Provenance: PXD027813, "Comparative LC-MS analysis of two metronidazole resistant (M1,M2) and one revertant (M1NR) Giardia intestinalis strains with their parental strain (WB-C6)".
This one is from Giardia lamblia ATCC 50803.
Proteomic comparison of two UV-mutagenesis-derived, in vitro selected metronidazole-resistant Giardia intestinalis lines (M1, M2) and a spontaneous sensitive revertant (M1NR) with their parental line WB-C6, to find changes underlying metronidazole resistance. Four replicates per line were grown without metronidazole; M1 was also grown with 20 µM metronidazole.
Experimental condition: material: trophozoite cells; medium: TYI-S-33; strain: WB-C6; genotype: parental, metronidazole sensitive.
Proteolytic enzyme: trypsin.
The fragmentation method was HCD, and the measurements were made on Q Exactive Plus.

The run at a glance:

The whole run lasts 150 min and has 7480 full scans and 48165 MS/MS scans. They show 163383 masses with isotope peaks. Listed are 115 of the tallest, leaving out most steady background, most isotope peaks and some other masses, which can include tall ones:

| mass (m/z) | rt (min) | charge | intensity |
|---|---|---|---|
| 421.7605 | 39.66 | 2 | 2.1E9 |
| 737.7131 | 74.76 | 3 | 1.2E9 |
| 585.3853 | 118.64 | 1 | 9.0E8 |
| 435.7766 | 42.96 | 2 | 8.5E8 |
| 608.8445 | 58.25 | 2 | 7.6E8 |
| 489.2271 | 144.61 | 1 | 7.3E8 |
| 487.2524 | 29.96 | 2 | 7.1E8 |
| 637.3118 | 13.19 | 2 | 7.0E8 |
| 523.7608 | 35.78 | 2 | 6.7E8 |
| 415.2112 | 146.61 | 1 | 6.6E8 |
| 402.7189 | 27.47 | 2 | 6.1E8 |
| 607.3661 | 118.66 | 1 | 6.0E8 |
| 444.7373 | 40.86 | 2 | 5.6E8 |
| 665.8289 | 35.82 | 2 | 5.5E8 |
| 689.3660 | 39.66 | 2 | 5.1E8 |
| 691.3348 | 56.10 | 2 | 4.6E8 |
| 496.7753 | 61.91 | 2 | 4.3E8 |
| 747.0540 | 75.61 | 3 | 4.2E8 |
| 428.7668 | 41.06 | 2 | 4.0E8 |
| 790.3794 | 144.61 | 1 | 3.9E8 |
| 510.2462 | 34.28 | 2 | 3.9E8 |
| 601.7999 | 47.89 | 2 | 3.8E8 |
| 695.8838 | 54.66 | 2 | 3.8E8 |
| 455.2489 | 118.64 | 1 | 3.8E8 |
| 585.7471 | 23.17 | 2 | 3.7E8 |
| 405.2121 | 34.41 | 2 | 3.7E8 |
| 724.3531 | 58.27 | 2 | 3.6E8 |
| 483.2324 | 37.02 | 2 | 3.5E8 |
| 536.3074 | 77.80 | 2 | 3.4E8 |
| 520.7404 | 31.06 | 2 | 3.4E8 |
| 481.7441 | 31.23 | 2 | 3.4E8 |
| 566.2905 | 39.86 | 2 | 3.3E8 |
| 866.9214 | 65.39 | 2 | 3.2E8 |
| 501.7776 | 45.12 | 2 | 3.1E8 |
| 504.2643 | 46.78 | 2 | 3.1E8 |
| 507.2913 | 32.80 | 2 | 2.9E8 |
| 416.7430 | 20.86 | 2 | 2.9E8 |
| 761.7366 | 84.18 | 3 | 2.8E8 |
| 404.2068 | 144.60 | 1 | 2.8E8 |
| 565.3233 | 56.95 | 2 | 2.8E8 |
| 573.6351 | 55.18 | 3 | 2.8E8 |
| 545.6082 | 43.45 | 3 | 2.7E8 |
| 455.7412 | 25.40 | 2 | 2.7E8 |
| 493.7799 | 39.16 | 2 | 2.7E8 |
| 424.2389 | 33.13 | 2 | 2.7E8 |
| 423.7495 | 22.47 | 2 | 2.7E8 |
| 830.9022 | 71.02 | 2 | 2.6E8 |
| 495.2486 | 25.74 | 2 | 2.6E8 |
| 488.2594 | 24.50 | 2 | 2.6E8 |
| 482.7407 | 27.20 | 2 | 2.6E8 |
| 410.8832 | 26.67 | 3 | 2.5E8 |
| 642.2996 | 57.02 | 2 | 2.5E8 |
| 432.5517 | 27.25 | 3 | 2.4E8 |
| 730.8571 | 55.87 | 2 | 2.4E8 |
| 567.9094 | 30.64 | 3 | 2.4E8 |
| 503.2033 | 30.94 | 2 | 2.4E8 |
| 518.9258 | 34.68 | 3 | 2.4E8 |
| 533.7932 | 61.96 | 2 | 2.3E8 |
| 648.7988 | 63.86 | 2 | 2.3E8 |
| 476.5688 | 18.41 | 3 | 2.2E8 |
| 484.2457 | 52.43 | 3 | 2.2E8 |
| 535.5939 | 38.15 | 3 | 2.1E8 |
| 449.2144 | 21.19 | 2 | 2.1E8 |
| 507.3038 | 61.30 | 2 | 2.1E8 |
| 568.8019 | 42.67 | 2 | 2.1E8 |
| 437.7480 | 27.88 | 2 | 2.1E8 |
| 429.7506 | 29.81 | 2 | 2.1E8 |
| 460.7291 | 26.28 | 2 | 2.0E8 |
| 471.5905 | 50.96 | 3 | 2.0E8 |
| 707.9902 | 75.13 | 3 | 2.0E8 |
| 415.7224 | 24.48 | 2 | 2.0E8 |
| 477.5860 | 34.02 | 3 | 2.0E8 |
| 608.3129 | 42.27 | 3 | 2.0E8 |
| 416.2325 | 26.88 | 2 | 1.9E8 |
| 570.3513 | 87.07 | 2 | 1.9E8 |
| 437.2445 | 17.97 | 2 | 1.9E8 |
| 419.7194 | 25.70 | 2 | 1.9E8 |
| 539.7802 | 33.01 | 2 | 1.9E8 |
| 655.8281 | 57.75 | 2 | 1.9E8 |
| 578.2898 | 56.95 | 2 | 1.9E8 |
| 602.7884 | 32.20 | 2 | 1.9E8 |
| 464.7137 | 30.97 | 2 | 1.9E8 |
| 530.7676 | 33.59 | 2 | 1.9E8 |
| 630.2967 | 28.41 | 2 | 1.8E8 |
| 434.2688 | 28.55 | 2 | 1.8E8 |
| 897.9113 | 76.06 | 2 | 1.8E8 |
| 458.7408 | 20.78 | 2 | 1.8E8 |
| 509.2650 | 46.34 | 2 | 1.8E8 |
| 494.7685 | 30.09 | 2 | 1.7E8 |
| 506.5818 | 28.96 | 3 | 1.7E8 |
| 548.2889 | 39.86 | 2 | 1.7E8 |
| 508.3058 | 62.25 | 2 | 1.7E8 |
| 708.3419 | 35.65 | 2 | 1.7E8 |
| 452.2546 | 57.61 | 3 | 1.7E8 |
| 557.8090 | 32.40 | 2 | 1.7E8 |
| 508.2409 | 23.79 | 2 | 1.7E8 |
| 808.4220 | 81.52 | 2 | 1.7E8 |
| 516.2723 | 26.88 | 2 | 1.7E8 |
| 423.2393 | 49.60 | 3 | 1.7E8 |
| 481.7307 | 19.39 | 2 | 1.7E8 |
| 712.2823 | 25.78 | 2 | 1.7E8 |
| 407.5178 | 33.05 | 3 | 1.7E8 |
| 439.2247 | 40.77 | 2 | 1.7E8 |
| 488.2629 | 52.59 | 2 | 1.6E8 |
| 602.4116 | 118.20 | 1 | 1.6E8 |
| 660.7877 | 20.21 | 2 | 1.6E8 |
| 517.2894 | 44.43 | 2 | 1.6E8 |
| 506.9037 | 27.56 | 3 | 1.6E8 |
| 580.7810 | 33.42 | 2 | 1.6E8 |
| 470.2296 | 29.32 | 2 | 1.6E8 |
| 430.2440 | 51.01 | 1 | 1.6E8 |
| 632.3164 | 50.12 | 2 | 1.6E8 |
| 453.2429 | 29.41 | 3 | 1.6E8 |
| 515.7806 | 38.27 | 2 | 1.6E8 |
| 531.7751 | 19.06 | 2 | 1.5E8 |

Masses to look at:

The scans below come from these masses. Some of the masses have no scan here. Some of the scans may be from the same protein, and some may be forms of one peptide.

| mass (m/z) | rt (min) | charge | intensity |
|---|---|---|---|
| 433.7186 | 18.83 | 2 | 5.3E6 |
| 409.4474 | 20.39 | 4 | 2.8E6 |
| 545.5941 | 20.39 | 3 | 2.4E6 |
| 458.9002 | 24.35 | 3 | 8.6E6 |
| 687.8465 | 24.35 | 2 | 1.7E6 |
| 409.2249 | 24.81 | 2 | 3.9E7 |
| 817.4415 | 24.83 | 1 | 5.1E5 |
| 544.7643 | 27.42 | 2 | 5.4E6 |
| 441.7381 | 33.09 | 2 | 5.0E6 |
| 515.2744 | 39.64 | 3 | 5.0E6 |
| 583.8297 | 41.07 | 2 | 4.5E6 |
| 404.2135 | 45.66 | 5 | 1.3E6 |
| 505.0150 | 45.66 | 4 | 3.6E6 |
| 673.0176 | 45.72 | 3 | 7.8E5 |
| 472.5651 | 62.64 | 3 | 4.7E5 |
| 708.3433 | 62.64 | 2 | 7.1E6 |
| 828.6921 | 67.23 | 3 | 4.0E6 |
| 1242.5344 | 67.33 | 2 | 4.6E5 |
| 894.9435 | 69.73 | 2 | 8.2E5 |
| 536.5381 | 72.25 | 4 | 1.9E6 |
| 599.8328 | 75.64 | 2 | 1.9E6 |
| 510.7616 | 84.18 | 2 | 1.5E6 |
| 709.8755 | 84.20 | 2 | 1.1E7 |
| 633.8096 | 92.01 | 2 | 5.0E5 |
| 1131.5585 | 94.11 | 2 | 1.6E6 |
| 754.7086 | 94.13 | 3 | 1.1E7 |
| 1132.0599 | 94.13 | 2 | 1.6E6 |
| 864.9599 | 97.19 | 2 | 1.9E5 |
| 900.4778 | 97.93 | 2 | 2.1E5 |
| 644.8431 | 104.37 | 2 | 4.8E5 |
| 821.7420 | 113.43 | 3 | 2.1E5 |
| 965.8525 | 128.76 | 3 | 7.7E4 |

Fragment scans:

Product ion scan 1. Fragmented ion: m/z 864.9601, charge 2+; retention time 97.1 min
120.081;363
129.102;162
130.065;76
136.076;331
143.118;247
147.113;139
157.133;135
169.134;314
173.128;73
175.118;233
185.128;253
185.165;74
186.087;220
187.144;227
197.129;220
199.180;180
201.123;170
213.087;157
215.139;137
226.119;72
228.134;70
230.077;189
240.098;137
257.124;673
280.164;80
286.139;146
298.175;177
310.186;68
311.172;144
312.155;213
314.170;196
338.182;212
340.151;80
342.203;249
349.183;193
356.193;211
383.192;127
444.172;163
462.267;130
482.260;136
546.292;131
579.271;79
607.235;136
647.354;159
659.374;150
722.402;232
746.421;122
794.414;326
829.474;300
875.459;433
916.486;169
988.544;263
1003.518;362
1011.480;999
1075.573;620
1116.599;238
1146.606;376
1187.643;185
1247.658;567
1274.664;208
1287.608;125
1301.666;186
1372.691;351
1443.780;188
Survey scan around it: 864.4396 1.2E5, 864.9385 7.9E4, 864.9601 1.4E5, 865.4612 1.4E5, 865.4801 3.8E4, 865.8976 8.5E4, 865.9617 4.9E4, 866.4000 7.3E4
Proposed sequence: AVDPVTASIENAVLSSR, probability 99%
Source protein: Ankyrin repeat protein 1 (GL50803_0017060, A8B820)
Annotation: y1+ +R = 175.118; y3+ +SS = 349.183; y4+ +L = 462.267; y7+ +NAV = 746.421; y8+ +E = 875.459; y9+ +I = 988.544; y10+ +S = 1075.573; y11+ +A = 1146.606; y12+ +T = 1247.658; y14+ +PV = 1443.780; y14++ = 722.402; b3+ +AVD = 286.139; b4+ +P = 383.192; b5+ +V = 482.260; a2+ = 143.118; int PVT-H2O = 280.164; int PVT = 298.175; int VDP = 312.155

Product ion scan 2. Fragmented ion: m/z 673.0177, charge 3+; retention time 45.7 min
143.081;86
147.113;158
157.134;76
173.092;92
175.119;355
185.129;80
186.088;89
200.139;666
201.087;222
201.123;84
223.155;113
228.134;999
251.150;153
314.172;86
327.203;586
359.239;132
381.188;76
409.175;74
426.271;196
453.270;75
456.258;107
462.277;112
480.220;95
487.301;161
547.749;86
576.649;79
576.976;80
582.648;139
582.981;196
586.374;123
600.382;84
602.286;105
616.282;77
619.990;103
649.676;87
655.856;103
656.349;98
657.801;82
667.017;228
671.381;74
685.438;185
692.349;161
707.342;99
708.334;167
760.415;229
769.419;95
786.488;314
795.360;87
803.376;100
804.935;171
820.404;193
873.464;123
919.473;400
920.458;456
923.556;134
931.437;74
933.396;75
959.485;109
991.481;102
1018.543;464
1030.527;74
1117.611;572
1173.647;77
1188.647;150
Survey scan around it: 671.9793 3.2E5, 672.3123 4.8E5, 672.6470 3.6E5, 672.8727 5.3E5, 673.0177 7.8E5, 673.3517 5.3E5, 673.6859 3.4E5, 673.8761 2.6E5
Proposed sequence: AAEHANLHSYHTVANLIR, probability 99%
Source protein: Ankyrin repeat protein 1 (GL50803_0017060, A8B820)
Annotation: y1+ +R = 175.119; y5+ = 586.374; y6+ +V = 685.438; y7+ +T = 786.488; y8+ +H = 923.556; y8++ = 462.277; y10+ +SY = 1173.647; y11++ +H = 655.856; y13++ +NL = 769.419; y14++ +A = 804.935; y15++ +H = 873.464; y15+++ = 582.648; b2+ +AA = 143.081; b4+ +EH = 409.175; b5+ +A = 480.220; b7+ +NL = 707.342; b9+ +HS = 931.437; b10++ +Y = 547.749; b11++ +H = 616.282; y8-H2O++ = 453.270; y13-H2O++ = 760.415; b12-H2O++ = 657.801; a4+ = 381.188; precursor-H2O+++ = 667.017; y15+++ iso1 = 582.981

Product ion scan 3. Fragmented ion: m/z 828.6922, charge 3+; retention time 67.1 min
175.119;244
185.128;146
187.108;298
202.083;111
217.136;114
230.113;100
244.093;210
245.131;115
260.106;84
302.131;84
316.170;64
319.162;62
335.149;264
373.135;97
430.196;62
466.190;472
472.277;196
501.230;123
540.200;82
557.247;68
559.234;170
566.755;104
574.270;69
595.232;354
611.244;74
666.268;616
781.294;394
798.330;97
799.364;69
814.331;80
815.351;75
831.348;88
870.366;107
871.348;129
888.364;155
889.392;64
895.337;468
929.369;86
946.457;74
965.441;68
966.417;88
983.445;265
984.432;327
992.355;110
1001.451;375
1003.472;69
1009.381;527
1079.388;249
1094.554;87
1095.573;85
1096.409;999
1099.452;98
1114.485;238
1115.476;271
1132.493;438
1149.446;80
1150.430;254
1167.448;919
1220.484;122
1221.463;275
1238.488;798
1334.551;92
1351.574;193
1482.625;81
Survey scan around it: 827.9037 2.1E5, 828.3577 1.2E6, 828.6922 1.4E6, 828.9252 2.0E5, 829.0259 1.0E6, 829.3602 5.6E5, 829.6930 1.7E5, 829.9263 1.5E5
Proposed sequence: SVDQEGNTGLMIAASNNDAEMC[Carbamidomethyl]R at M+1, probability 99%
Source protein: Ankyrin repeat protein 1 (GL50803_0017060, A8B820)
Annotation: y1+ +R = 175.119; y2+ +C[Carbamidomethyl] = 335.149; y3+ +M = 466.190; y4+ +E = 595.232; y5+ +A = 666.268; y6+ +D = 781.294; y7+ +N = 895.337; y8+ +N = 1009.381; y9+ +S = 1096.409; y10+ +A = 1167.448; y11+ +A = 1238.488; y12+ +I = 1351.574; b2+ +SV = 187.108; b3+ +D = 302.131; b4+ +Q = 430.196; b5+ +E = 559.234; b8+ +GNT = 831.348; b9+ +G = 888.364; b10+ +L = 1001.451; b11+ +M = 1132.493; y8-NH3+ = 992.355; y9-NH3+ = 1079.388; y9-NH3++ = 540.200; y10-H2O+ = 1149.446; y10-NH3+ = 1150.430; y11-H2O+ = 1220.484; y11-NH3+ = 1221.463; y12-NH3+ = 1334.551; b9-NH3+ = 871.348; b10-H2O+ = 983.445; b10-NH3+ = 984.432; b11-H2O+ = 1114.485; int IA = 185.128; int SN = 202.083; int LM-CO = 217.136; int AAS = 230.113; int DQ = 244.093; int LM = 245.131; int MIA = 316.170; int DQE = 373.135

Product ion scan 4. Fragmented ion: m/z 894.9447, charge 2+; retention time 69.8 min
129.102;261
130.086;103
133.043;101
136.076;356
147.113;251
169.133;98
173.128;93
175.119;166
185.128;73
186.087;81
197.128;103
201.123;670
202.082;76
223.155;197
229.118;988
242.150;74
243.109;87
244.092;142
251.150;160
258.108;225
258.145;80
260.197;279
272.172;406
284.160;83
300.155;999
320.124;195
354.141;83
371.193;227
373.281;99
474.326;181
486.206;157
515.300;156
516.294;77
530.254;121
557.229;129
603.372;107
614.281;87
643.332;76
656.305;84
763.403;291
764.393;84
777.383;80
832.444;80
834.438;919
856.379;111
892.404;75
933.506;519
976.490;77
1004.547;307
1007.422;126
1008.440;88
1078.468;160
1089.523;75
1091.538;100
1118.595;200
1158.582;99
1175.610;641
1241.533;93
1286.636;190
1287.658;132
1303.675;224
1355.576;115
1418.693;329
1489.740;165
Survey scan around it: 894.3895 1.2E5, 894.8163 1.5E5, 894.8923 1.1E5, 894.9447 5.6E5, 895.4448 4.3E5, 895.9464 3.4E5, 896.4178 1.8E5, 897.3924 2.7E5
Proposed sequence: DLAADQGNAVAC[Carbamidomethyl]ETILK, probability 99%
Source protein: Ankyrin repeat protein 1 (GL50803_0017060, A8B820)
Annotation: y1+ +K = 147.113; y2+ +L = 260.197; y3+ +I = 373.281; y4+ +T = 474.326; y5+ +E = 603.372; y6+ +C[Carbamidomethyl] = 763.403; y7+ +A = 834.438; y8+ +V = 933.506; y9+ +A = 1004.547; y10+ +N = 1118.595; y11+ +G = 1175.610; y12+ +Q = 1303.675; y13+ +D = 1418.693; y14+ +A = 1489.740; b2+ +DL = 229.118; b3+ +A = 300.155; b4+ +A = 371.193; b6+ +DQ = 614.281; b9+ +GNA = 856.379; y1-H2O+ = 129.102; y1-NH3+ = 130.086; y11-NH3+ = 1158.582; y12-NH3+ = 1286.636; y12-H2O++ = 643.332; a2+ = 201.123; int LA = 185.128; int QG = 186.087; int AVA = 242.150; int GNA = 243.109; int DQ = 244.092; int AAD = 258.108; imm C(cam) = 133.043

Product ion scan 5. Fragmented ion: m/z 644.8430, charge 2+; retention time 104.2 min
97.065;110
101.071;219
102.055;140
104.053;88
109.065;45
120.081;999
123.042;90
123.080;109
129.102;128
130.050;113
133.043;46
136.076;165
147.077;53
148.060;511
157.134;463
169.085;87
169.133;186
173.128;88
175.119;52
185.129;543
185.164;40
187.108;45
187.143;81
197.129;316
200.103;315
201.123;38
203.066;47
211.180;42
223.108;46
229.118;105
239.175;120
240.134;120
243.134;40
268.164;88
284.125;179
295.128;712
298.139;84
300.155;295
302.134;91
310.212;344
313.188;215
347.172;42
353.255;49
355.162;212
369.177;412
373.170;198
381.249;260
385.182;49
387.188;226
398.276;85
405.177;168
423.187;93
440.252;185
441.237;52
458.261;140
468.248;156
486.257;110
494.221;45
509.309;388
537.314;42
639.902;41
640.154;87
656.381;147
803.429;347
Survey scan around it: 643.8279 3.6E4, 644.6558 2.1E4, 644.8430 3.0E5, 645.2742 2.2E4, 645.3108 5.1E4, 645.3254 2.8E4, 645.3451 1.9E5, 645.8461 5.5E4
Proposed sequence: ALDSVPVLAQFE, probability 99%
Source protein: Ankyrin repeat protein 1 (GL50803_0017060, A8B820)
Annotation: y1+ +E = 148.060; y2+ +F = 295.128; y3+ +Q = 423.187; y4+ +A = 494.221; y7+ +PVL = 803.429; b2+ +AL = 185.129; b3+ +D = 300.155; b4+ +S = 387.188; b5+ +V = 486.257; y1-H2O+ = 130.050; y3-H2O+ = 405.177; b4-H2O+ = 369.177; b5-H2O+ = 468.248; a2+ = 157.134; a5+ = 458.261; int VP-CO = 169.133; int SV = 187.108; int VP = 197.129; int AQ = 200.103; int LD-CO = 201.123; int DS = 203.066; int LD = 229.118; int DSV-H2O = 284.125; int DSV = 302.134; int PVL = 310.212; int LAQ = 313.188; int AQF = 347.172; int PVLA = 381.249; int PVLAQ = 509.309; int PVLAQF = 656.381; imm Q = 101.071; imm E = 102.055; imm F = 120.081

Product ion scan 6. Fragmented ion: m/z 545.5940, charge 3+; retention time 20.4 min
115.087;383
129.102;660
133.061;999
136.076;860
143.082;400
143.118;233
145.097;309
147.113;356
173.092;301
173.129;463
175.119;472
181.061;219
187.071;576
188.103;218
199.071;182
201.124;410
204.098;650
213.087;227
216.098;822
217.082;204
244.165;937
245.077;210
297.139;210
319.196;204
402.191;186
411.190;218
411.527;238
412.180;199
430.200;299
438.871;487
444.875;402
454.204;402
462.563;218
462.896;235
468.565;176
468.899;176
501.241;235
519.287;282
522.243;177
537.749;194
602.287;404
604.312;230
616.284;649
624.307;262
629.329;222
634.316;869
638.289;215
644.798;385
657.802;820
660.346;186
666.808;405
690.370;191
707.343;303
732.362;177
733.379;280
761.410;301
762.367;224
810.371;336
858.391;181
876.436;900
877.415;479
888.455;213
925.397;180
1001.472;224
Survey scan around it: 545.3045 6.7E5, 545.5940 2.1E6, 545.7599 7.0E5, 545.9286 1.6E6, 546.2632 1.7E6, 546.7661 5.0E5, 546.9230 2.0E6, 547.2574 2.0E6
Relative to scan 2, this peptide measures about 382.27 Da lighter. Recurring here: that scan's b2+, b7+ and b11++. Moved by the same mass: that scan's y5+ to 204.098 (y2+ here).
Proposed sequence: AAEHANLHSYHTVAN, probability 85% / anything else, probability 15%
Source protein: Ankyrin repeat protein 1 (GL50803_0017060, A8B820)
Annotation: y1+ +N = 133.061; y2+ +A = 204.098; b2+ +AA = 143.082; b7+ = 707.343; b11++ = 616.284; b12++ +T = 666.808; y2-NH3+ = 187.071; b12-H2O++ = 657.802; a2+ = 115.087; imm Y = 136.076

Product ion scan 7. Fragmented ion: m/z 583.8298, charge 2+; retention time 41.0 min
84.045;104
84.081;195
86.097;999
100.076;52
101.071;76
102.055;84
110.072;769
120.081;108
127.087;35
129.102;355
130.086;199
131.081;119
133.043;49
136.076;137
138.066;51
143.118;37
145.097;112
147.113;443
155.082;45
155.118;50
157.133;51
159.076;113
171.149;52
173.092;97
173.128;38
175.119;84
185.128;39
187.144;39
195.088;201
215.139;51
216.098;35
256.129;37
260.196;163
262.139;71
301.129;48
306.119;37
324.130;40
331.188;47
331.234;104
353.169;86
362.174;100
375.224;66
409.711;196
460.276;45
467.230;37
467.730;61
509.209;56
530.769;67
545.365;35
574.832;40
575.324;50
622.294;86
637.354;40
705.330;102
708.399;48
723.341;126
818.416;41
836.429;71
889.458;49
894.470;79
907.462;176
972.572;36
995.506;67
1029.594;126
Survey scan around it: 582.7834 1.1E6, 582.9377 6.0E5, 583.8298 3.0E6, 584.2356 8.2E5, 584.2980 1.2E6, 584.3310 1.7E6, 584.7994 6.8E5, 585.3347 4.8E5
Proposed sequence: HGENAITIAIK, probability 99%
Source protein: Ankyrin repeat protein 1 (GL50803_0017060, A8B820)
Annotation: y1+ +K = 147.113; y2+ +I = 260.196; y3+ +A = 331.234; y5+ +TI = 545.365; y9+ = 972.572; y10+ +G = 1029.594; b2+ +HG = 195.088; b3+ +E = 324.130; b5+ +NA = 509.209; b6+ +I = 622.294; b7+ +T = 723.341; b7++ = 362.174; b8+ +I = 836.429; b9+ +A = 907.462; y1-H2O+ = 129.102; y1-NH3+ = 130.086; b3-H2O+ = 306.119; b7-H2O+ = 705.330; b7-H2O++ = 353.169; b8-H2O+ = 818.416; b8-H2O++ = 409.711; b9-H2O+ = 889.458; int AI-CO = 157.133; int AI = 185.128; int IT-CO = 187.144; int IT = 215.139; imm E-H2O = 84.045; imm K-NH3 = 84.081; imm L/I = 86.097; imm E = 102.055; imm H = 110.072

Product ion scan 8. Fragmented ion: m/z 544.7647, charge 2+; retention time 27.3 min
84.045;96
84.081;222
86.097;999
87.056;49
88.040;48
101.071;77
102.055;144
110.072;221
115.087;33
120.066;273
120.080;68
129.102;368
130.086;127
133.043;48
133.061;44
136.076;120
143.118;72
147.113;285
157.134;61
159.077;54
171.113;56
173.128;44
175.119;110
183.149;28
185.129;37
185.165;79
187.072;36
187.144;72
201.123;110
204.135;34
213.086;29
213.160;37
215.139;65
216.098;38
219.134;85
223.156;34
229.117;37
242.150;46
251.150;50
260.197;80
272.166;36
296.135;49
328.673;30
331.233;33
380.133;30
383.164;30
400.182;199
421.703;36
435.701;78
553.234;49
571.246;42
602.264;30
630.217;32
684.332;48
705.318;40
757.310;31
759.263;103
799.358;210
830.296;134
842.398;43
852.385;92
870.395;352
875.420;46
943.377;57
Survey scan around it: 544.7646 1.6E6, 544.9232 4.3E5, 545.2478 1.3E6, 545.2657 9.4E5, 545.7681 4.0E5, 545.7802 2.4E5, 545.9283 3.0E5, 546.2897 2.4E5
Proposed sequence: TGHSSTLDAVT, probability 99%
Source protein: Ankyrin repeat protein 1 (GL50803_0017060, A8B820)
Annotation: y1+ +T = 120.066; y2+ +V = 219.134; b2+ +TG = 159.077; b3+ +H = 296.135; b4+ +S = 383.164; b6+ +ST = 571.246; b7+ +L = 684.332; b8+ +D = 799.358; b8++ = 400.182; b9+ +A = 870.395; b9++ = 435.701; y1-H2O+ = 102.055; y2-H2O+ = 201.123; b6-H2O+ = 553.234; b9-H2O+ = 852.385; a9+ = 842.398; int AV-CO = 143.118; int AV = 171.113; int DA = 187.072; int TL-CO = 187.144; int TL = 215.139; int LD = 229.117; imm L/I = 86.097; imm D = 88.040; imm H = 110.072

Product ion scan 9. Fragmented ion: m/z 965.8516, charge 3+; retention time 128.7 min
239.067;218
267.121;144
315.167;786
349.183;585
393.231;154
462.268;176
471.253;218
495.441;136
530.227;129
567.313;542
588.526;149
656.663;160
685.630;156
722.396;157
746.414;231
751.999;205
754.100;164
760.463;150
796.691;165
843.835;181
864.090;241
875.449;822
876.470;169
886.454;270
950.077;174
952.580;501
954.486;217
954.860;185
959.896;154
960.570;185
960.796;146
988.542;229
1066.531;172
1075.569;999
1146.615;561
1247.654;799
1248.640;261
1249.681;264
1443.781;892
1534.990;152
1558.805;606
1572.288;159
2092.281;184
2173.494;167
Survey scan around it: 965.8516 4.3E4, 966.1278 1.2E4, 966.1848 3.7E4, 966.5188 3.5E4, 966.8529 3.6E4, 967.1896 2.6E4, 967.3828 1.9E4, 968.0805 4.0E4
Compared with scan 1, this peptide measures about 1166.63 Da heavier. Shared peaks include scan 1's y7+, y8+, y9+, y10+, y11+, y12+, y14+ and y14++.
Proposed sequence: NSIVGSTLNPLAAVDPVTASIENAVLSSR, probability 90%
Source protein: Ankyrin repeat protein 1 (GL50803_0017060, A8B820)
Annotation: y3+ +SSR = 349.183; y4+ +L = 462.268; y7+ +NAV = 746.414; y8+ +E = 875.449; y9+ +I = 988.542; y10+ +S = 1075.569; y11+ +A = 1146.615; y12+ +T = 1247.654; y14+ +PV = 1443.781; y14++ = 722.396; y15+ +D = 1558.805; b3+ +NSI = 315.167; b5+ +VG = 471.253; b9+ = 886.454; int PLAAVD = 567.313

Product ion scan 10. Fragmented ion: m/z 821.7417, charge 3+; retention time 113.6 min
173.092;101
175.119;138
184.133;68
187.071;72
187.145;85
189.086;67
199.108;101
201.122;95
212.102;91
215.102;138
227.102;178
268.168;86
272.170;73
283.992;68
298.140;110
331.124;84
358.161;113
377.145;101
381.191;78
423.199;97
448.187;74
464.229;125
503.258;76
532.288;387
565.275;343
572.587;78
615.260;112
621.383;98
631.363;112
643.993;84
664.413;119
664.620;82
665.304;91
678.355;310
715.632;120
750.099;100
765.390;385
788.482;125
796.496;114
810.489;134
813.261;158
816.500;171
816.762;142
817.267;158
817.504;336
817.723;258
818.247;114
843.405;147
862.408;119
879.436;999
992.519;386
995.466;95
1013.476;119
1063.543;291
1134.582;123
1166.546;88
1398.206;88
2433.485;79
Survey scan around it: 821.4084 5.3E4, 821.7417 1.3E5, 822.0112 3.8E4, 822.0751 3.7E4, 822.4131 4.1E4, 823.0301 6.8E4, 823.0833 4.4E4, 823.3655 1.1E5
Proposed sequence: ATLDELAESTPEAAAINSITASMR at M+1, probability 85% / anything else, probability 15%
Source protein: Ankyrin repeat protein 1 (GL50803_0017060, A8B820)
Annotation: y1+ +R = 175.119; y4+ +ASM = 464.229; y5+ +T = 565.275; y6+ +I = 678.355; y7+ +S = 765.390; y8+ +N = 879.436; y9+ +I = 992.519; y10+ +A = 1063.543; y10++ = 532.288; y11+ +A = 1134.582; b2+ +AT = 173.092; b8+ = 843.405; y8-NH3+ = 862.408; b3-H2O+ = 268.168; b10-H2O+ = 1013.476; int ST = 189.086; int TP = 199.108; int SI = 201.122; int PE = 227.102; int PEA = 298.140; int LDE = 358.161

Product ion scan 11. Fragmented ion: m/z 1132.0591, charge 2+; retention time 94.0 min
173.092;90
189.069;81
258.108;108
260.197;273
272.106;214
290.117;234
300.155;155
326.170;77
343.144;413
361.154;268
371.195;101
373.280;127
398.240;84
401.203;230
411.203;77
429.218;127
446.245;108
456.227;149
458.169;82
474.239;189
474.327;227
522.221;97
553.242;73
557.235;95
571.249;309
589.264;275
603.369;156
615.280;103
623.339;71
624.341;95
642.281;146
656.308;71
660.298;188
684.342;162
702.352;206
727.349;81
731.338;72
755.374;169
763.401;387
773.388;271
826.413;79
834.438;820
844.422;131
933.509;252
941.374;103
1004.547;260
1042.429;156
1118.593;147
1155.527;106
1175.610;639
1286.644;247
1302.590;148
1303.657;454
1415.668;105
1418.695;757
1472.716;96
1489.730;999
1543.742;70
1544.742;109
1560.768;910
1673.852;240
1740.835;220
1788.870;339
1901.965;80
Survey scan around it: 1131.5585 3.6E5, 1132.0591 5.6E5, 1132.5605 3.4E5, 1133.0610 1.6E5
Proposed sequence: GMTALDLAADQGNAVAC[Carbamidomethyl]ETILK at M+1, probability 99%
Source protein: Ankyrin repeat protein 1 (GL50803_0017060, A8B820)
Annotation: y2+ +LK = 260.197; y3+ +I = 373.280; y4+ +T = 474.327; y5+ +E = 603.369; y6+ +C[Carbamidomethyl] = 763.401; y7+ +A = 834.438; y8+ +V = 933.509; y9+ +A = 1004.547; y10+ +N = 1118.593; y11+ +G = 1175.610; y12+ +Q = 1303.657; y13+ +D = 1418.695; y14+ +A = 1489.730; y15+ +A = 1560.768; y16+ +L = 1673.852; y17+ +D = 1788.870; y18+ +L = 1901.965; b2+ +GM = 189.069; b3+ +T = 290.117; b4+ +A = 361.154; b5+ +L = 474.239; b6+ +D = 589.264; b7+ +L = 702.352; b8+ +A = 773.388; b9+ +A = 844.422; y12-NH3+ = 1286.644; y14-NH3+ = 1472.716; y15-NH3+ = 1543.742; b3-H2O+ = 272.106; b4-H2O+ = 343.144; b5-H2O+ = 456.227; b6-H2O+ = 571.249; b7-H2O+ = 684.342; b8-H2O+ = 755.374; b9-H2O+ = 826.413; a5+ = 446.245; int TA = 173.092; int AAD = 258.108; int ALD = 300.155; int DLAA = 371.195; int TALD = 401.203; y15-NH3+ iso1 = 1544.742

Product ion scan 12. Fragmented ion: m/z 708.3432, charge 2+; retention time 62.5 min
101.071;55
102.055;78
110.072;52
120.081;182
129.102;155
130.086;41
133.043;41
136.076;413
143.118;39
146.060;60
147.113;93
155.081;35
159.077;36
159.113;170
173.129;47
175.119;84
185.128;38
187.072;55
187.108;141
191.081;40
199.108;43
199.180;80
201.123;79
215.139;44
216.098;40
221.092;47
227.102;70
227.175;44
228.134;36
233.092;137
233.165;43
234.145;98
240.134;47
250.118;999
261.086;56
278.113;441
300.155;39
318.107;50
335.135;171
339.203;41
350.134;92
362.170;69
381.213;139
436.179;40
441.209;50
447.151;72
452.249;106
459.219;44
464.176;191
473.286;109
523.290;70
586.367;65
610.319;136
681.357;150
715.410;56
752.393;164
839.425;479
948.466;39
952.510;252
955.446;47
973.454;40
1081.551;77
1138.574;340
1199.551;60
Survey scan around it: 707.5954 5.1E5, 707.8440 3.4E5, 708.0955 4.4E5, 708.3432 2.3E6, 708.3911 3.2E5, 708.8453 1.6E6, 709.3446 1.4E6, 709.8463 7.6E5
Proposed sequence: NYGEISAASAAFSK, probability 99%
Source protein: Ankyrin repeat protein 1 (GL50803_0017060, A8B820)
Annotation: y1+ +K = 147.113; y2+ +S = 234.145; y3+ +F = 381.213; y4+ +A = 452.249; y5+ +A = 523.290; y6+ +S = 610.319; y7+ +A = 681.357; y8+ +A = 752.393; y9+ +S = 839.425; y10+ +I = 952.510; y11+ +E = 1081.551; y12+ +G = 1138.574; b2+ +NY = 278.113; b3+ +G = 335.135; b4+ +E = 464.176; y1-H2O+ = 129.102; y1-NH3+ = 130.086; b2-NH3+ = 261.086; b3-NH3+ = 318.107; b4-NH3+ = 447.151; a2+ = 250.118; a4+ = 436.179; int SA = 159.077; int IS-CO = 173.129; int GE = 187.072; int IS = 201.123; int YG = 221.092; int GEI = 300.155; int YGE = 350.134; imm E = 102.055; imm F = 120.081; imm Y = 136.076

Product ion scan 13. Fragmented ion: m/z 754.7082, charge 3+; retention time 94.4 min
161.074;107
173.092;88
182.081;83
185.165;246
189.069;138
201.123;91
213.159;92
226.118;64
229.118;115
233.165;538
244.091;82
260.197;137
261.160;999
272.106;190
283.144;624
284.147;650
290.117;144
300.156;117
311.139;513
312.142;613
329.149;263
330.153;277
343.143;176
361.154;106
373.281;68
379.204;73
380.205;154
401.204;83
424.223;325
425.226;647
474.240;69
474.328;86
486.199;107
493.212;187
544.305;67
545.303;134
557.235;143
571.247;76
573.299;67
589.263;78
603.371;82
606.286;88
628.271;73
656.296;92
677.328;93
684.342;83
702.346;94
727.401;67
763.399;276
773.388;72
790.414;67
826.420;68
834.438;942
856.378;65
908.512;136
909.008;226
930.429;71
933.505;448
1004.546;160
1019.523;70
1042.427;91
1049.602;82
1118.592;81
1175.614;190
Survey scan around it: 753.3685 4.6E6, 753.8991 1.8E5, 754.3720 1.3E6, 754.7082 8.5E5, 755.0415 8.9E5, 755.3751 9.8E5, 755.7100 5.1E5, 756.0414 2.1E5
Against scan 4, the neutral mass is about 473.23 Da heavier. Recurring here: scan 4's y4+, y5+, y6+, y7+, y8+, y9+, y10+ and y11+. Shifted by that mass: that scan's b2+ to 702.346 (b7+ here), b3+ to 773.388 (b8+ here).
Proposed sequence: GMTALDLAADQGNAVAC[Carbamidomethyl]ETILK, probability 99%
Source protein: Ankyrin repeat protein 1 (GL50803_0017060, A8B820)
Annotation: y2+ +LK = 260.197; y3+ +I = 373.281; y4+ +T = 474.328; y5+ +E = 603.371; y6+ +C[Carbamidomethyl] = 763.399; y7+ +A = 834.438; y8+ +V = 933.505; y9+ +A = 1004.546; y10+ +N = 1118.592; y11+ +G = 1175.614; b2+ +GM = 189.069; b3+ +T = 290.117; b4+ +A = 361.154; b5+ +L = 474.240; b6+ +D = 589.263; b7+ +L = 702.346; b8+ +A = 773.388; b3-H2O+ = 272.106; b4-H2O+ = 343.143; b6-H2O+ = 571.247; b7-H2O+ = 684.342; b9-H2O+ = 826.420; a2+ = 161.074; int ALD = 300.156; int TALD = 401.204

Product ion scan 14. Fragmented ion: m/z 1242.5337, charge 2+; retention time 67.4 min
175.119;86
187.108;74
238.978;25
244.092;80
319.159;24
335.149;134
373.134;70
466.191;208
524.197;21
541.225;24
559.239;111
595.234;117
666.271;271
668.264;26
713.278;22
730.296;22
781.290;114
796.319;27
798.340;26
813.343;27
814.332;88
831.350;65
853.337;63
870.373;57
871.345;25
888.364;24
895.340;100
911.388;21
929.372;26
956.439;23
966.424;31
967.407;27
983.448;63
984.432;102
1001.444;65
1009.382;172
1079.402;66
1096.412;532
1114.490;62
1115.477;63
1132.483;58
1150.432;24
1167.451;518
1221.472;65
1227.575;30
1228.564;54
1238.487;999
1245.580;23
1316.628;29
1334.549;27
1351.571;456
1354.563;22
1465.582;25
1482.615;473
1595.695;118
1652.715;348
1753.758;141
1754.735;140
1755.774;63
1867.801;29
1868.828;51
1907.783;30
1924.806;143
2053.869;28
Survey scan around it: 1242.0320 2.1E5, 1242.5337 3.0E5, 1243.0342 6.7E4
Proposed sequence: SVDQEGNTGLMIAASNNDAEMC[Carbamidomethyl]R at M+1, probability 99%
Source protein: Ankyrin repeat protein 1 (GL50803_0017060, A8B820)
Annotation: y1+ +R = 175.119; y2+ +C[Carbamidomethyl] = 335.149; y3+ +M = 466.191; y4+ +E = 595.234; y5+ +A = 666.271; y6+ +D = 781.290; y7+ +N = 895.340; y8+ +N = 1009.382; y9+ +S = 1096.412; y10+ +A = 1167.451; y11+ +A = 1238.487; y12+ +I = 1351.571; y13+ +M = 1482.615; y14+ +L = 1595.695; y14++ = 798.340; y15+ +G = 1652.715; y16+ +T = 1753.758; y17+ +N = 1867.801; y18+ +G = 1924.806; y19+ +E = 2053.869; b2+ +SV = 187.108; b5+ +DQE = 559.239; b7+ +GN = 730.296; b8+ +T = 831.350; b9+ +G = 888.364; b10+ +L = 1001.444; b11+ +M = 1132.483; b12+ +I = 1245.580; b13+ +A = 1316.628; y9-NH3+ = 1079.402; y10-NH3+ = 1150.432; y11-NH3+ = 1221.472; y12-NH3+ = 1334.549; y13-NH3+ = 1465.582; y18-NH3+ = 1907.783; b5-H2O+ = 541.225; b7-NH3+ = 713.278; b8-H2O+ = 813.343; b8-NH3+ = 814.332; b9-H2O+ = 870.373; b9-NH3+ = 871.345; b10-H2O+ = 983.448; b10-NH3+ = 984.432; b11-H2O+ = 1114.490; b11-NH3+ = 1115.477; b12-H2O+ = 1227.575; b12-NH3+ = 1228.564; int DQ = 244.092; int DQE = 373.134

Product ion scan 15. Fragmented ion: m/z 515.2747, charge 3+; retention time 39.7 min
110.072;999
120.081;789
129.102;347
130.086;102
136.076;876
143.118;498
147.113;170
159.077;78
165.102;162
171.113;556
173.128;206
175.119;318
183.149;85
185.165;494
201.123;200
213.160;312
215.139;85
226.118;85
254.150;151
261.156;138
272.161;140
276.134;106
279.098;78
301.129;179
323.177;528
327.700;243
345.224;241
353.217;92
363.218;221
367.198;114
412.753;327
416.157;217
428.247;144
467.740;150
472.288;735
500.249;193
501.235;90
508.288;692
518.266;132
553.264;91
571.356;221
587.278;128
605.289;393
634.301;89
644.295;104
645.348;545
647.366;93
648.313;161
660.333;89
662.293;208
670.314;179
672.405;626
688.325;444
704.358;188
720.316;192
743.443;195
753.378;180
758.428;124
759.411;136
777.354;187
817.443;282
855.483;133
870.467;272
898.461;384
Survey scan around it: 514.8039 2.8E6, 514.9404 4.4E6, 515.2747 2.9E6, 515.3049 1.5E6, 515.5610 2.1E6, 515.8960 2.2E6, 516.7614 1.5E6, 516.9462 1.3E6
Proposed sequence: LRDDSTPLHYAVR at M+1, probability 99%
Source protein: Ankyrin repeat protein 1 (GL50803_0017060, A8B820)
Annotation: y1+ +R = 175.119; y3+ +AV = 345.224; y4+ +Y = 508.288; y5+ +H = 645.348; y5++ = 323.177; y6+ +L = 758.428; y7+ +P = 855.483; y7++ = 428.247; b4+ = 500.249; b5+ +S = 587.278; b6+ +T = 688.325; b8+ +PL = 898.461; b9++ +H = 518.266; b6-H2O+ = 670.314; a6+ = 660.333; a8+ = 870.467; imm H = 110.072; imm Y = 136.076

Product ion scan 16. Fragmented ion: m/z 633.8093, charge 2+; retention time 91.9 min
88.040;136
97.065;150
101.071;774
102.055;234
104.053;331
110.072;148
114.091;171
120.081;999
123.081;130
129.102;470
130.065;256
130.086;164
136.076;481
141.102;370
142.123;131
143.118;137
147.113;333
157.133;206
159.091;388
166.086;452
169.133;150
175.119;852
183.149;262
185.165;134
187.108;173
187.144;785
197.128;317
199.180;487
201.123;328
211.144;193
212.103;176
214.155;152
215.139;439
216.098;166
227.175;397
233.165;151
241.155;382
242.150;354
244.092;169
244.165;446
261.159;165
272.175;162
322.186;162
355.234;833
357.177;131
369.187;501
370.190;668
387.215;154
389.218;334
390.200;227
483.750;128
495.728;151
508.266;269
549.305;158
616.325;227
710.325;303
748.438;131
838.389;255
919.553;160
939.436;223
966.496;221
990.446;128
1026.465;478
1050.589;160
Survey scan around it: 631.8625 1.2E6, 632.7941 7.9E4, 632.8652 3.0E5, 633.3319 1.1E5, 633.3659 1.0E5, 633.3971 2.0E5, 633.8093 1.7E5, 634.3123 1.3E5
Proposed sequence: [Acetyl]-VVSTQSDWFR, probability 99%
Source protein: Ankyrin repeat protein 1 (GL50803_0017060, A8B820)
Annotation: y1+ +R = 175.119; y2+ +F = 322.186; y3+ +W = 508.266; y5+ +SD = 710.325; y6+ +Q = 838.389; y7+ +T = 939.436; y8+ +S = 1026.465; b2+ +[Acetyl]-VV = 241.155; a1+ = 114.091; imm D = 88.040; imm Q = 101.071; imm F = 120.081; imm W = 159.091

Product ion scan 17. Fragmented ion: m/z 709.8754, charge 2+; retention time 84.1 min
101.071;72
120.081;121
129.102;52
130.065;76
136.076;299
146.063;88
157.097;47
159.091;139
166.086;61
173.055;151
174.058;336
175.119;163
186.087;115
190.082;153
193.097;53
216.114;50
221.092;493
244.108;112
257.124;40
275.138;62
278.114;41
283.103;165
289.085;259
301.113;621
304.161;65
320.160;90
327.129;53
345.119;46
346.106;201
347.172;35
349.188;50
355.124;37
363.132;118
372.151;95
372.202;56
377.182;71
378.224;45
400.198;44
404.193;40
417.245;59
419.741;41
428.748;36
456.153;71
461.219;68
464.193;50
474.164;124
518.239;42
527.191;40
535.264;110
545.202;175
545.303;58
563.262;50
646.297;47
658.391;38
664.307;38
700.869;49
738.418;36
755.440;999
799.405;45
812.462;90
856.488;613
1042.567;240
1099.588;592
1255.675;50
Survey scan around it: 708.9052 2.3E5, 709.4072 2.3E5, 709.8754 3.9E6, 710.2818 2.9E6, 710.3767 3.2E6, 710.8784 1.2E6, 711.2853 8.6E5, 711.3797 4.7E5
Proposed sequence: YGVGWTPLQLER, probability 99%
Source protein: Ankyrin repeat protein 1 (GL50803_0017060, A8B820)
Annotation: y1+ +R = 175.119; y2+ +E = 304.161; y3+ +L = 417.245; y4+ +Q = 545.303; y5+ +L = 658.391; y6+ +P = 755.440; y6++ = 378.224; y7+ +T = 856.488; y7++ = 428.748; y8+ +W = 1042.567; y9+ +G = 1099.588; y11+ +GV = 1255.675; b2+ +YG = 221.092; b3+ +V = 320.160; b4+ +G = 377.182; b5+ +W = 563.262; b6+ +T = 664.307; y6-NH3+ = 738.418; y7-H2O++ = 419.741; b6-H2O+ = 646.297; a2+ = 193.097; a4+ = 349.188; a5+ = 535.264; precursor-H2O++ = 700.869; int GV-CO = 129.102; int GV = 157.097; int GW-CO = 216.114; int GW = 244.108; int GVGW = 400.198; imm Q = 101.071; imm Y = 136.076; imm W = 159.091

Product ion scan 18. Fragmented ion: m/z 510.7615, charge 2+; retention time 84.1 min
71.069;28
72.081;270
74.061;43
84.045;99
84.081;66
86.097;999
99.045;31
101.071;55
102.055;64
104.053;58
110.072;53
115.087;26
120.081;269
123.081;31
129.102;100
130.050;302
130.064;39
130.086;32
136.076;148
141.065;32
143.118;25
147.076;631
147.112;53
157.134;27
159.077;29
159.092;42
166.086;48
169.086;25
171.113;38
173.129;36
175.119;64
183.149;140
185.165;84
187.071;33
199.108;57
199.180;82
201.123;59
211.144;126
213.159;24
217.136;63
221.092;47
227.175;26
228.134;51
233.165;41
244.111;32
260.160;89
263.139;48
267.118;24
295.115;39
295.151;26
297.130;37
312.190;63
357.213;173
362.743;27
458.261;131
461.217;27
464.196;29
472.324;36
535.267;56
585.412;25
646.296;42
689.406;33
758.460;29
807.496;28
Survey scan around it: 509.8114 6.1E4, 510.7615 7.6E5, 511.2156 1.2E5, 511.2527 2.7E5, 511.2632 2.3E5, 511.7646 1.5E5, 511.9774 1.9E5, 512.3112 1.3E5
Against scan 17, this peptide measures about 398.23 Da lighter. The two peak together, so the shorter may have broken off the longer in the ion source. Shared peaks include scan 17's b2+. Moved by the same mass: scan 17's y4+ to 147.076 (y1+ here), y5+ to 260.160 (y2+ here), y6+ to 357.213 (y3+ here), y7+ to 458.261 (y4+ here).
Proposed sequence: YGVGWTPLQ, probability 99%
Source protein: Ankyrin repeat protein 1 (GL50803_0017060, A8B820)
Annotation: y1+ +Q = 147.076; y2+ +L = 260.160; y3+ +P = 357.213; y4+ +T = 458.261; b2+ +YG = 221.092; y1-NH3+ = 130.050; b6-H2O+ = 646.296; int TP-CO = 171.113; int PL-CO = 183.149; int TP = 199.108; int PL = 211.144; int TPL = 312.190; imm V = 72.081; imm T = 74.061; imm Q-NH3 = 84.045; imm L/I = 86.097; imm Q = 101.071; imm Y = 136.076; imm W = 159.092

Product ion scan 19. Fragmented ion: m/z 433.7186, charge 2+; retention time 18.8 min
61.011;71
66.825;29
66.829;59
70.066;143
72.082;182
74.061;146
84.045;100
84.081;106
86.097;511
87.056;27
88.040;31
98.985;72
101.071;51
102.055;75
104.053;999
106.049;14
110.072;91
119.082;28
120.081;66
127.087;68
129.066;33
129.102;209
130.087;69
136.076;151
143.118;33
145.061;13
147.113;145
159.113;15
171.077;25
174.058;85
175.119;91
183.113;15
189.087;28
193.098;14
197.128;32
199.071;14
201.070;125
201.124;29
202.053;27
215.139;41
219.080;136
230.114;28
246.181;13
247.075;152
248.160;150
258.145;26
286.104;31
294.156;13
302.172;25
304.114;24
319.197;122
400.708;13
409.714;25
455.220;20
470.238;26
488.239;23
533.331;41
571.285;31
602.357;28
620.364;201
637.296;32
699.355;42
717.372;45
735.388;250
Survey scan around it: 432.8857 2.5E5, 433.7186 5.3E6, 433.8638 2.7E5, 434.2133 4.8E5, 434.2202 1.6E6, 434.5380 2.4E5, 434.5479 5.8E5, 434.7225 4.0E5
Proposed sequence: MDSTLATK, probability 99%
Source protein: Ankyrin repeat protein 1 (GL50803_0017060, A8B820)
Annotation: y1+ +K = 147.113; y2+ +T = 248.160; y3+ +A = 319.197; y5+ +TL = 533.331; y6+ +S = 620.364; y7+ +D = 735.388; b2+ +MD = 247.075; y1-H2O+ = 129.102; y1-NH3+ = 130.087; y3-NH3+ = 302.172; y6-H2O+ = 602.357; y7-H2O+ = 717.372; a2+ = 219.080; int ST-H2O = 171.077; int ST = 189.087; int TL-H2O = 197.128; int TL = 215.139; int DST-H2O = 286.104; int DST = 304.114; imm T = 74.061; imm K-NH3 = 84.081; imm L/I = 86.097; imm D = 88.040; imm M = 104.053

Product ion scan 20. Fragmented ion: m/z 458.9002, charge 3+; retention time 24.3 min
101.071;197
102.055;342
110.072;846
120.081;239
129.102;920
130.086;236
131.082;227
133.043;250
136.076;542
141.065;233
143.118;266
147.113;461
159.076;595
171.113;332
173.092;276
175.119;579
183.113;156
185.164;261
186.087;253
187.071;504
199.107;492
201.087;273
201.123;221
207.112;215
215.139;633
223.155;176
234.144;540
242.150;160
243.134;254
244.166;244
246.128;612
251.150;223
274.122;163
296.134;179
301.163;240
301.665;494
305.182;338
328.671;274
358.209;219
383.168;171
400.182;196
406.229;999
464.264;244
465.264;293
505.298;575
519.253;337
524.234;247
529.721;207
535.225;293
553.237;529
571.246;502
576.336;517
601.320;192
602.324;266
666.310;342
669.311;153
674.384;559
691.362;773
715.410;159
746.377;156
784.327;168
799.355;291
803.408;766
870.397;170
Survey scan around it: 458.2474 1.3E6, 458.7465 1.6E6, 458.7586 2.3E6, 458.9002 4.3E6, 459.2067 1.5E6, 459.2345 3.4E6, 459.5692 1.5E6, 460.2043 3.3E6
Compared with scan 8, the neutral mass is about 286.16 Da heavier. Recurring here: scan 8's b2+, b3+, b4+, b6+, b8+, b8++ and b9+. Shifted by that mass: scan 8's y1+ to 406.229 (y4+ here), y2+ to 505.298 (y5+ here).
Proposed sequence: TGHSSTLDAVTASK, probability 99%
Source protein: Ankyrin repeat protein 1 (GL50803_0017060, A8B820)
Annotation: y1+ +K = 147.113; y2+ +S = 234.144; y3+ +A = 305.182; y4+ +T = 406.229; y5+ +V = 505.298; y6+ +A = 576.336; y7+ +D = 691.362; b2+ +TG = 159.076; b3+ +H = 296.134; b4+ +S = 383.168; b6+ +ST = 571.246; b8+ +LD = 799.355; b8++ = 400.182; b9+ +A = 870.397; y1-H2O+ = 129.102; y1-NH3+ = 130.086; b2-H2O+ = 141.065; b6-H2O+ = 553.237; a2+ = 131.082; imm H = 110.072

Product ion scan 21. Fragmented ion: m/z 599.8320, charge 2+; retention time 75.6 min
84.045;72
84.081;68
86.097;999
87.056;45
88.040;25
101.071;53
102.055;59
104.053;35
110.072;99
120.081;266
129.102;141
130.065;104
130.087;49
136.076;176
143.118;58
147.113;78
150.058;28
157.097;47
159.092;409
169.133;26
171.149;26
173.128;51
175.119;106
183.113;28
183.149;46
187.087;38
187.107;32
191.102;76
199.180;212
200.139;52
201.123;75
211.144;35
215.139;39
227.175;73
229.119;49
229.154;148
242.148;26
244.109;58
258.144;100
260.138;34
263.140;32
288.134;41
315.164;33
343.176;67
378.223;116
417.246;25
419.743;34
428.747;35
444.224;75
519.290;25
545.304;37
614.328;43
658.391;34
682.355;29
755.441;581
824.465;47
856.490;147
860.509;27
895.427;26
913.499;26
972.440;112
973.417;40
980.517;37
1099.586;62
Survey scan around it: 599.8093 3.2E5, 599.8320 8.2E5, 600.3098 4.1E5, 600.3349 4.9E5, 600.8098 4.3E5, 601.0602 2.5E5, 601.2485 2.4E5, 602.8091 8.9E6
Compared with scan 17, this peptide measures about 220.09 Da lighter. Shared peaks include that scan's y3+, y4+, y5+, y6+, y6++, y7+, y7++ and y9+. Shifted by that mass: scan 17's b4+ to 157.097 (b2+ here), b5+ to 343.176 (b3+ here), b6+ to 444.224 (b4+ here).
Proposed sequence: VGWTPLQLER, probability 99%
Source protein: Ankyrin repeat protein 1 (GL50803_0017060, A8B820)
Annotation: y1+ +R = 175.119; y3+ +LE = 417.246; y4+ +Q = 545.304; y5+ +L = 658.391; y6+ +P = 755.441; y6++ = 378.223; y7+ +T = 856.490; y7++ = 428.747; y9+ +GW = 1099.586; b2+ +VG = 157.097; b3+ +W = 343.176; b4+ +T = 444.224; y7-H2O++ = 419.743; a2+ = 129.102; int PL-CO = 183.149; int PL = 211.144; int LQ = 242.148; int GW = 244.109; int WT-CO = 260.138; int WT = 288.134; imm E-H2O = 84.045; imm L/I = 86.097; imm Q = 101.071; imm E = 102.055; imm W = 159.092

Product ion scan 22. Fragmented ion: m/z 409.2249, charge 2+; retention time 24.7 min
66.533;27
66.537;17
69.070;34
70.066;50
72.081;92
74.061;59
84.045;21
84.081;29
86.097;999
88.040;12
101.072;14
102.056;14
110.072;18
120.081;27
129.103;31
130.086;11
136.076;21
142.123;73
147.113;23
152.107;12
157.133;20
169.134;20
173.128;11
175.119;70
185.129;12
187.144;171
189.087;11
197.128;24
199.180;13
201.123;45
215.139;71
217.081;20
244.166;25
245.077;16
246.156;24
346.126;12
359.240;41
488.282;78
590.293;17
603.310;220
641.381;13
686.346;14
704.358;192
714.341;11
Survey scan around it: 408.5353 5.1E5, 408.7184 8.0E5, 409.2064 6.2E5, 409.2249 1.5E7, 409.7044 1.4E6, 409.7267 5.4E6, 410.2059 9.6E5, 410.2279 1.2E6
Proposed sequence: ITDEIAR, probability 98%
Source protein: Ankyrin repeat protein 1 (GL50803_0017060, A8B820)
Annotation: y1+ +R = 175.119; y2+ +A = 246.156; y3+ +I = 359.240; y4+ +E = 488.282; y5+ +D = 603.310; y6+ +T = 704.358; b2+ +IT = 215.139; y6-H2O+ = 686.346; b2-H2O+ = 197.128; a2+ = 187.144; int IA-CO = 157.133; int IA = 185.129; int TD-CO = 189.087; int TD = 217.081; int DE = 245.077; int TDE = 346.126; imm T = 74.061; imm E-H2O = 84.045; imm L/I = 86.097; imm D = 88.040; imm E = 102.056

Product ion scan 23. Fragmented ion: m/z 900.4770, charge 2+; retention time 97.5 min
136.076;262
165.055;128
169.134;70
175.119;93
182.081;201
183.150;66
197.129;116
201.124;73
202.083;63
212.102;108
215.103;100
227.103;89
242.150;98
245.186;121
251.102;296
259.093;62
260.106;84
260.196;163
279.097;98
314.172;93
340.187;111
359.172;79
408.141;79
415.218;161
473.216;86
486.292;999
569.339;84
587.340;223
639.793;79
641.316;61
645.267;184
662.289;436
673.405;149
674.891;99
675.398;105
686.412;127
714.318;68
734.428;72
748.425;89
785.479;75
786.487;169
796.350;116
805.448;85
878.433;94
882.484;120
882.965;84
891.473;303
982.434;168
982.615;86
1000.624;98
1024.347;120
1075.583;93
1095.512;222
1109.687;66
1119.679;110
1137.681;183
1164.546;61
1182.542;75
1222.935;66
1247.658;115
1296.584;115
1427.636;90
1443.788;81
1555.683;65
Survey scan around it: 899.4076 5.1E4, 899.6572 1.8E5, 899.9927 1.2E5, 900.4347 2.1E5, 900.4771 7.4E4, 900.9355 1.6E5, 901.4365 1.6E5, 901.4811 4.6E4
Compared with scan 1, the neutral mass is about 71.03 Da heavier. The peaks in common include that scan's y1+, y10+, y12+ and y14+.
Proposed sequence: AAVDPVTASIENAVLSSR, probability 60% / anything else, probability 40%
Source protein: Ankyrin repeat protein 1 (GL50803_0017060, A8B820), if the peptide is right
Annotation: y1+ +R = 175.119; y10+ = 1075.583; y12+ +TA = 1247.658; y14+ +PV = 1443.788; b3+ +AAV = 242.150; precursor-H2O++ = 891.473

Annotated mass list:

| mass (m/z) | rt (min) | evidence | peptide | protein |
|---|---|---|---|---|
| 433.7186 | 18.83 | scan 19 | MDSTLATK | Ankyrin repeat protein 1 (A8B820) |
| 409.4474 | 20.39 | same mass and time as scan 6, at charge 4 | AAEHANLHSYHTVAN | Ankyrin repeat protein 1 (A8B820) |
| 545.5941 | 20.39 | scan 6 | AAEHANLHSYHTVAN | Ankyrin repeat protein 1 (A8B820) |
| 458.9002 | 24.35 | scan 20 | TGHSSTLDAVTASK | Ankyrin repeat protein 1 (A8B820) |
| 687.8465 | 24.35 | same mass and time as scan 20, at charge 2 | TGHSSTLDAVTASK | Ankyrin repeat protein 1 (A8B820) |
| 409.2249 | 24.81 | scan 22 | ITDEIAR | Ankyrin repeat protein 1 (A8B820) |
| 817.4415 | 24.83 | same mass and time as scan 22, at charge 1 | ITDEIAR | Ankyrin repeat protein 1 (A8B820) |
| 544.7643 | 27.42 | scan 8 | TGHSSTLDAVT | Ankyrin repeat protein 1 (A8B820) |
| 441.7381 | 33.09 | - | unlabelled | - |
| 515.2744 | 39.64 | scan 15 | LRDDSTPLHYAVR at M+1 | Ankyrin repeat protein 1 (A8B820) |
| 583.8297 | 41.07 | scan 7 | HGENAITIAIK | Ankyrin repeat protein 1 (A8B820) |
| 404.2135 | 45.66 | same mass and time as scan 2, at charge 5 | AAEHANLHSYHTVANLIR | Ankyrin repeat protein 1 (A8B820) |
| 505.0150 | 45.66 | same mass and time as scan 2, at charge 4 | AAEHANLHSYHTVANLIR | Ankyrin repeat protein 1 (A8B820) |
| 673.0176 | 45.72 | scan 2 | AAEHANLHSYHTVANLIR | Ankyrin repeat protein 1 (A8B820) |
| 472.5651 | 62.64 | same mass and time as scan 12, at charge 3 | NYGEISAASAAFSK | Ankyrin repeat protein 1 (A8B820) |
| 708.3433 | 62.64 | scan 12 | NYGEISAASAAFSK | Ankyrin repeat protein 1 (A8B820) |
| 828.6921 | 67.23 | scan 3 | SVDQEGNTGLMIAASNNDAEMC[Carbamidomethyl]R at M+1 | Ankyrin repeat protein 1 (A8B820) |
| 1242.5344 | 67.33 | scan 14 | SVDQEGNTGLMIAASNNDAEMC[Carbamidomethyl]R at M+1 | Ankyrin repeat protein 1 (A8B820) |
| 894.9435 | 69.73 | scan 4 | DLAADQGNAVAC[Carbamidomethyl]ETILK | Ankyrin repeat protein 1 (A8B820) |
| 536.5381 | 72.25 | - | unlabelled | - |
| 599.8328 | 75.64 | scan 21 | VGWTPLQLER | Ankyrin repeat protein 1 (A8B820) |
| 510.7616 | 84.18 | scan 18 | YGVGWTPLQ | Ankyrin repeat protein 1 (A8B820) |
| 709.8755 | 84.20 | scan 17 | YGVGWTPLQLER | Ankyrin repeat protein 1 (A8B820) |
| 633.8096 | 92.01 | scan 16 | [Acetyl]-VVSTQSDWFR | Ankyrin repeat protein 1 (A8B820) |
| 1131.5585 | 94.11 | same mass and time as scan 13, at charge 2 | GMTALDLAADQGNAVAC[Carbamidomethyl]ETILK | Ankyrin repeat protein 1 (A8B820) |
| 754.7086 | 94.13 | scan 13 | GMTALDLAADQGNAVAC[Carbamidomethyl]ETILK | Ankyrin repeat protein 1 (A8B820) |
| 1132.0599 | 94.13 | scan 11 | GMTALDLAADQGNAVAC[Carbamidomethyl]ETILK at M+1 | Ankyrin repeat protein 1 (A8B820) |
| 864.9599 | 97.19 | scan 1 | AVDPVTASIENAVLSSR | Ankyrin repeat protein 1 (A8B820) |
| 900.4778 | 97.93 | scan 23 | AAVDPVTASIENAVLSSR (uncertain) | Ankyrin repeat protein 1 (A8B820), if the peptide is right |
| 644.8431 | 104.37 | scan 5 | ALDSVPVLAQFE | Ankyrin repeat protein 1 (A8B820) |
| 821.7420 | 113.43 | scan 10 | ATLDELAESTPEAAAINSITASMR at M+1 | Ankyrin repeat protein 1 (A8B820) |
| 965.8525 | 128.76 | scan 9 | NSIVGSTLNPLAAVDPVTASIENAVLSSR | Ankyrin repeat protein 1 (A8B820) |

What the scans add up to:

- Scans 1, 2, 3, 4, 5, 6, 7, 8, 9, 10, 11, 12, 13, 14, 15, 16, 17, 18, 19, 20, 21 and 22: 20 peptides of Ankyrin repeat protein 1 (GL50803_0017060, A8B820). These scans cover residues 2-11, 17-53, 66-76, 79-90, 95-107, 129-180, 184-191, 201-250 and 401-424 of its 623 residues. Scan 23 may belong here too.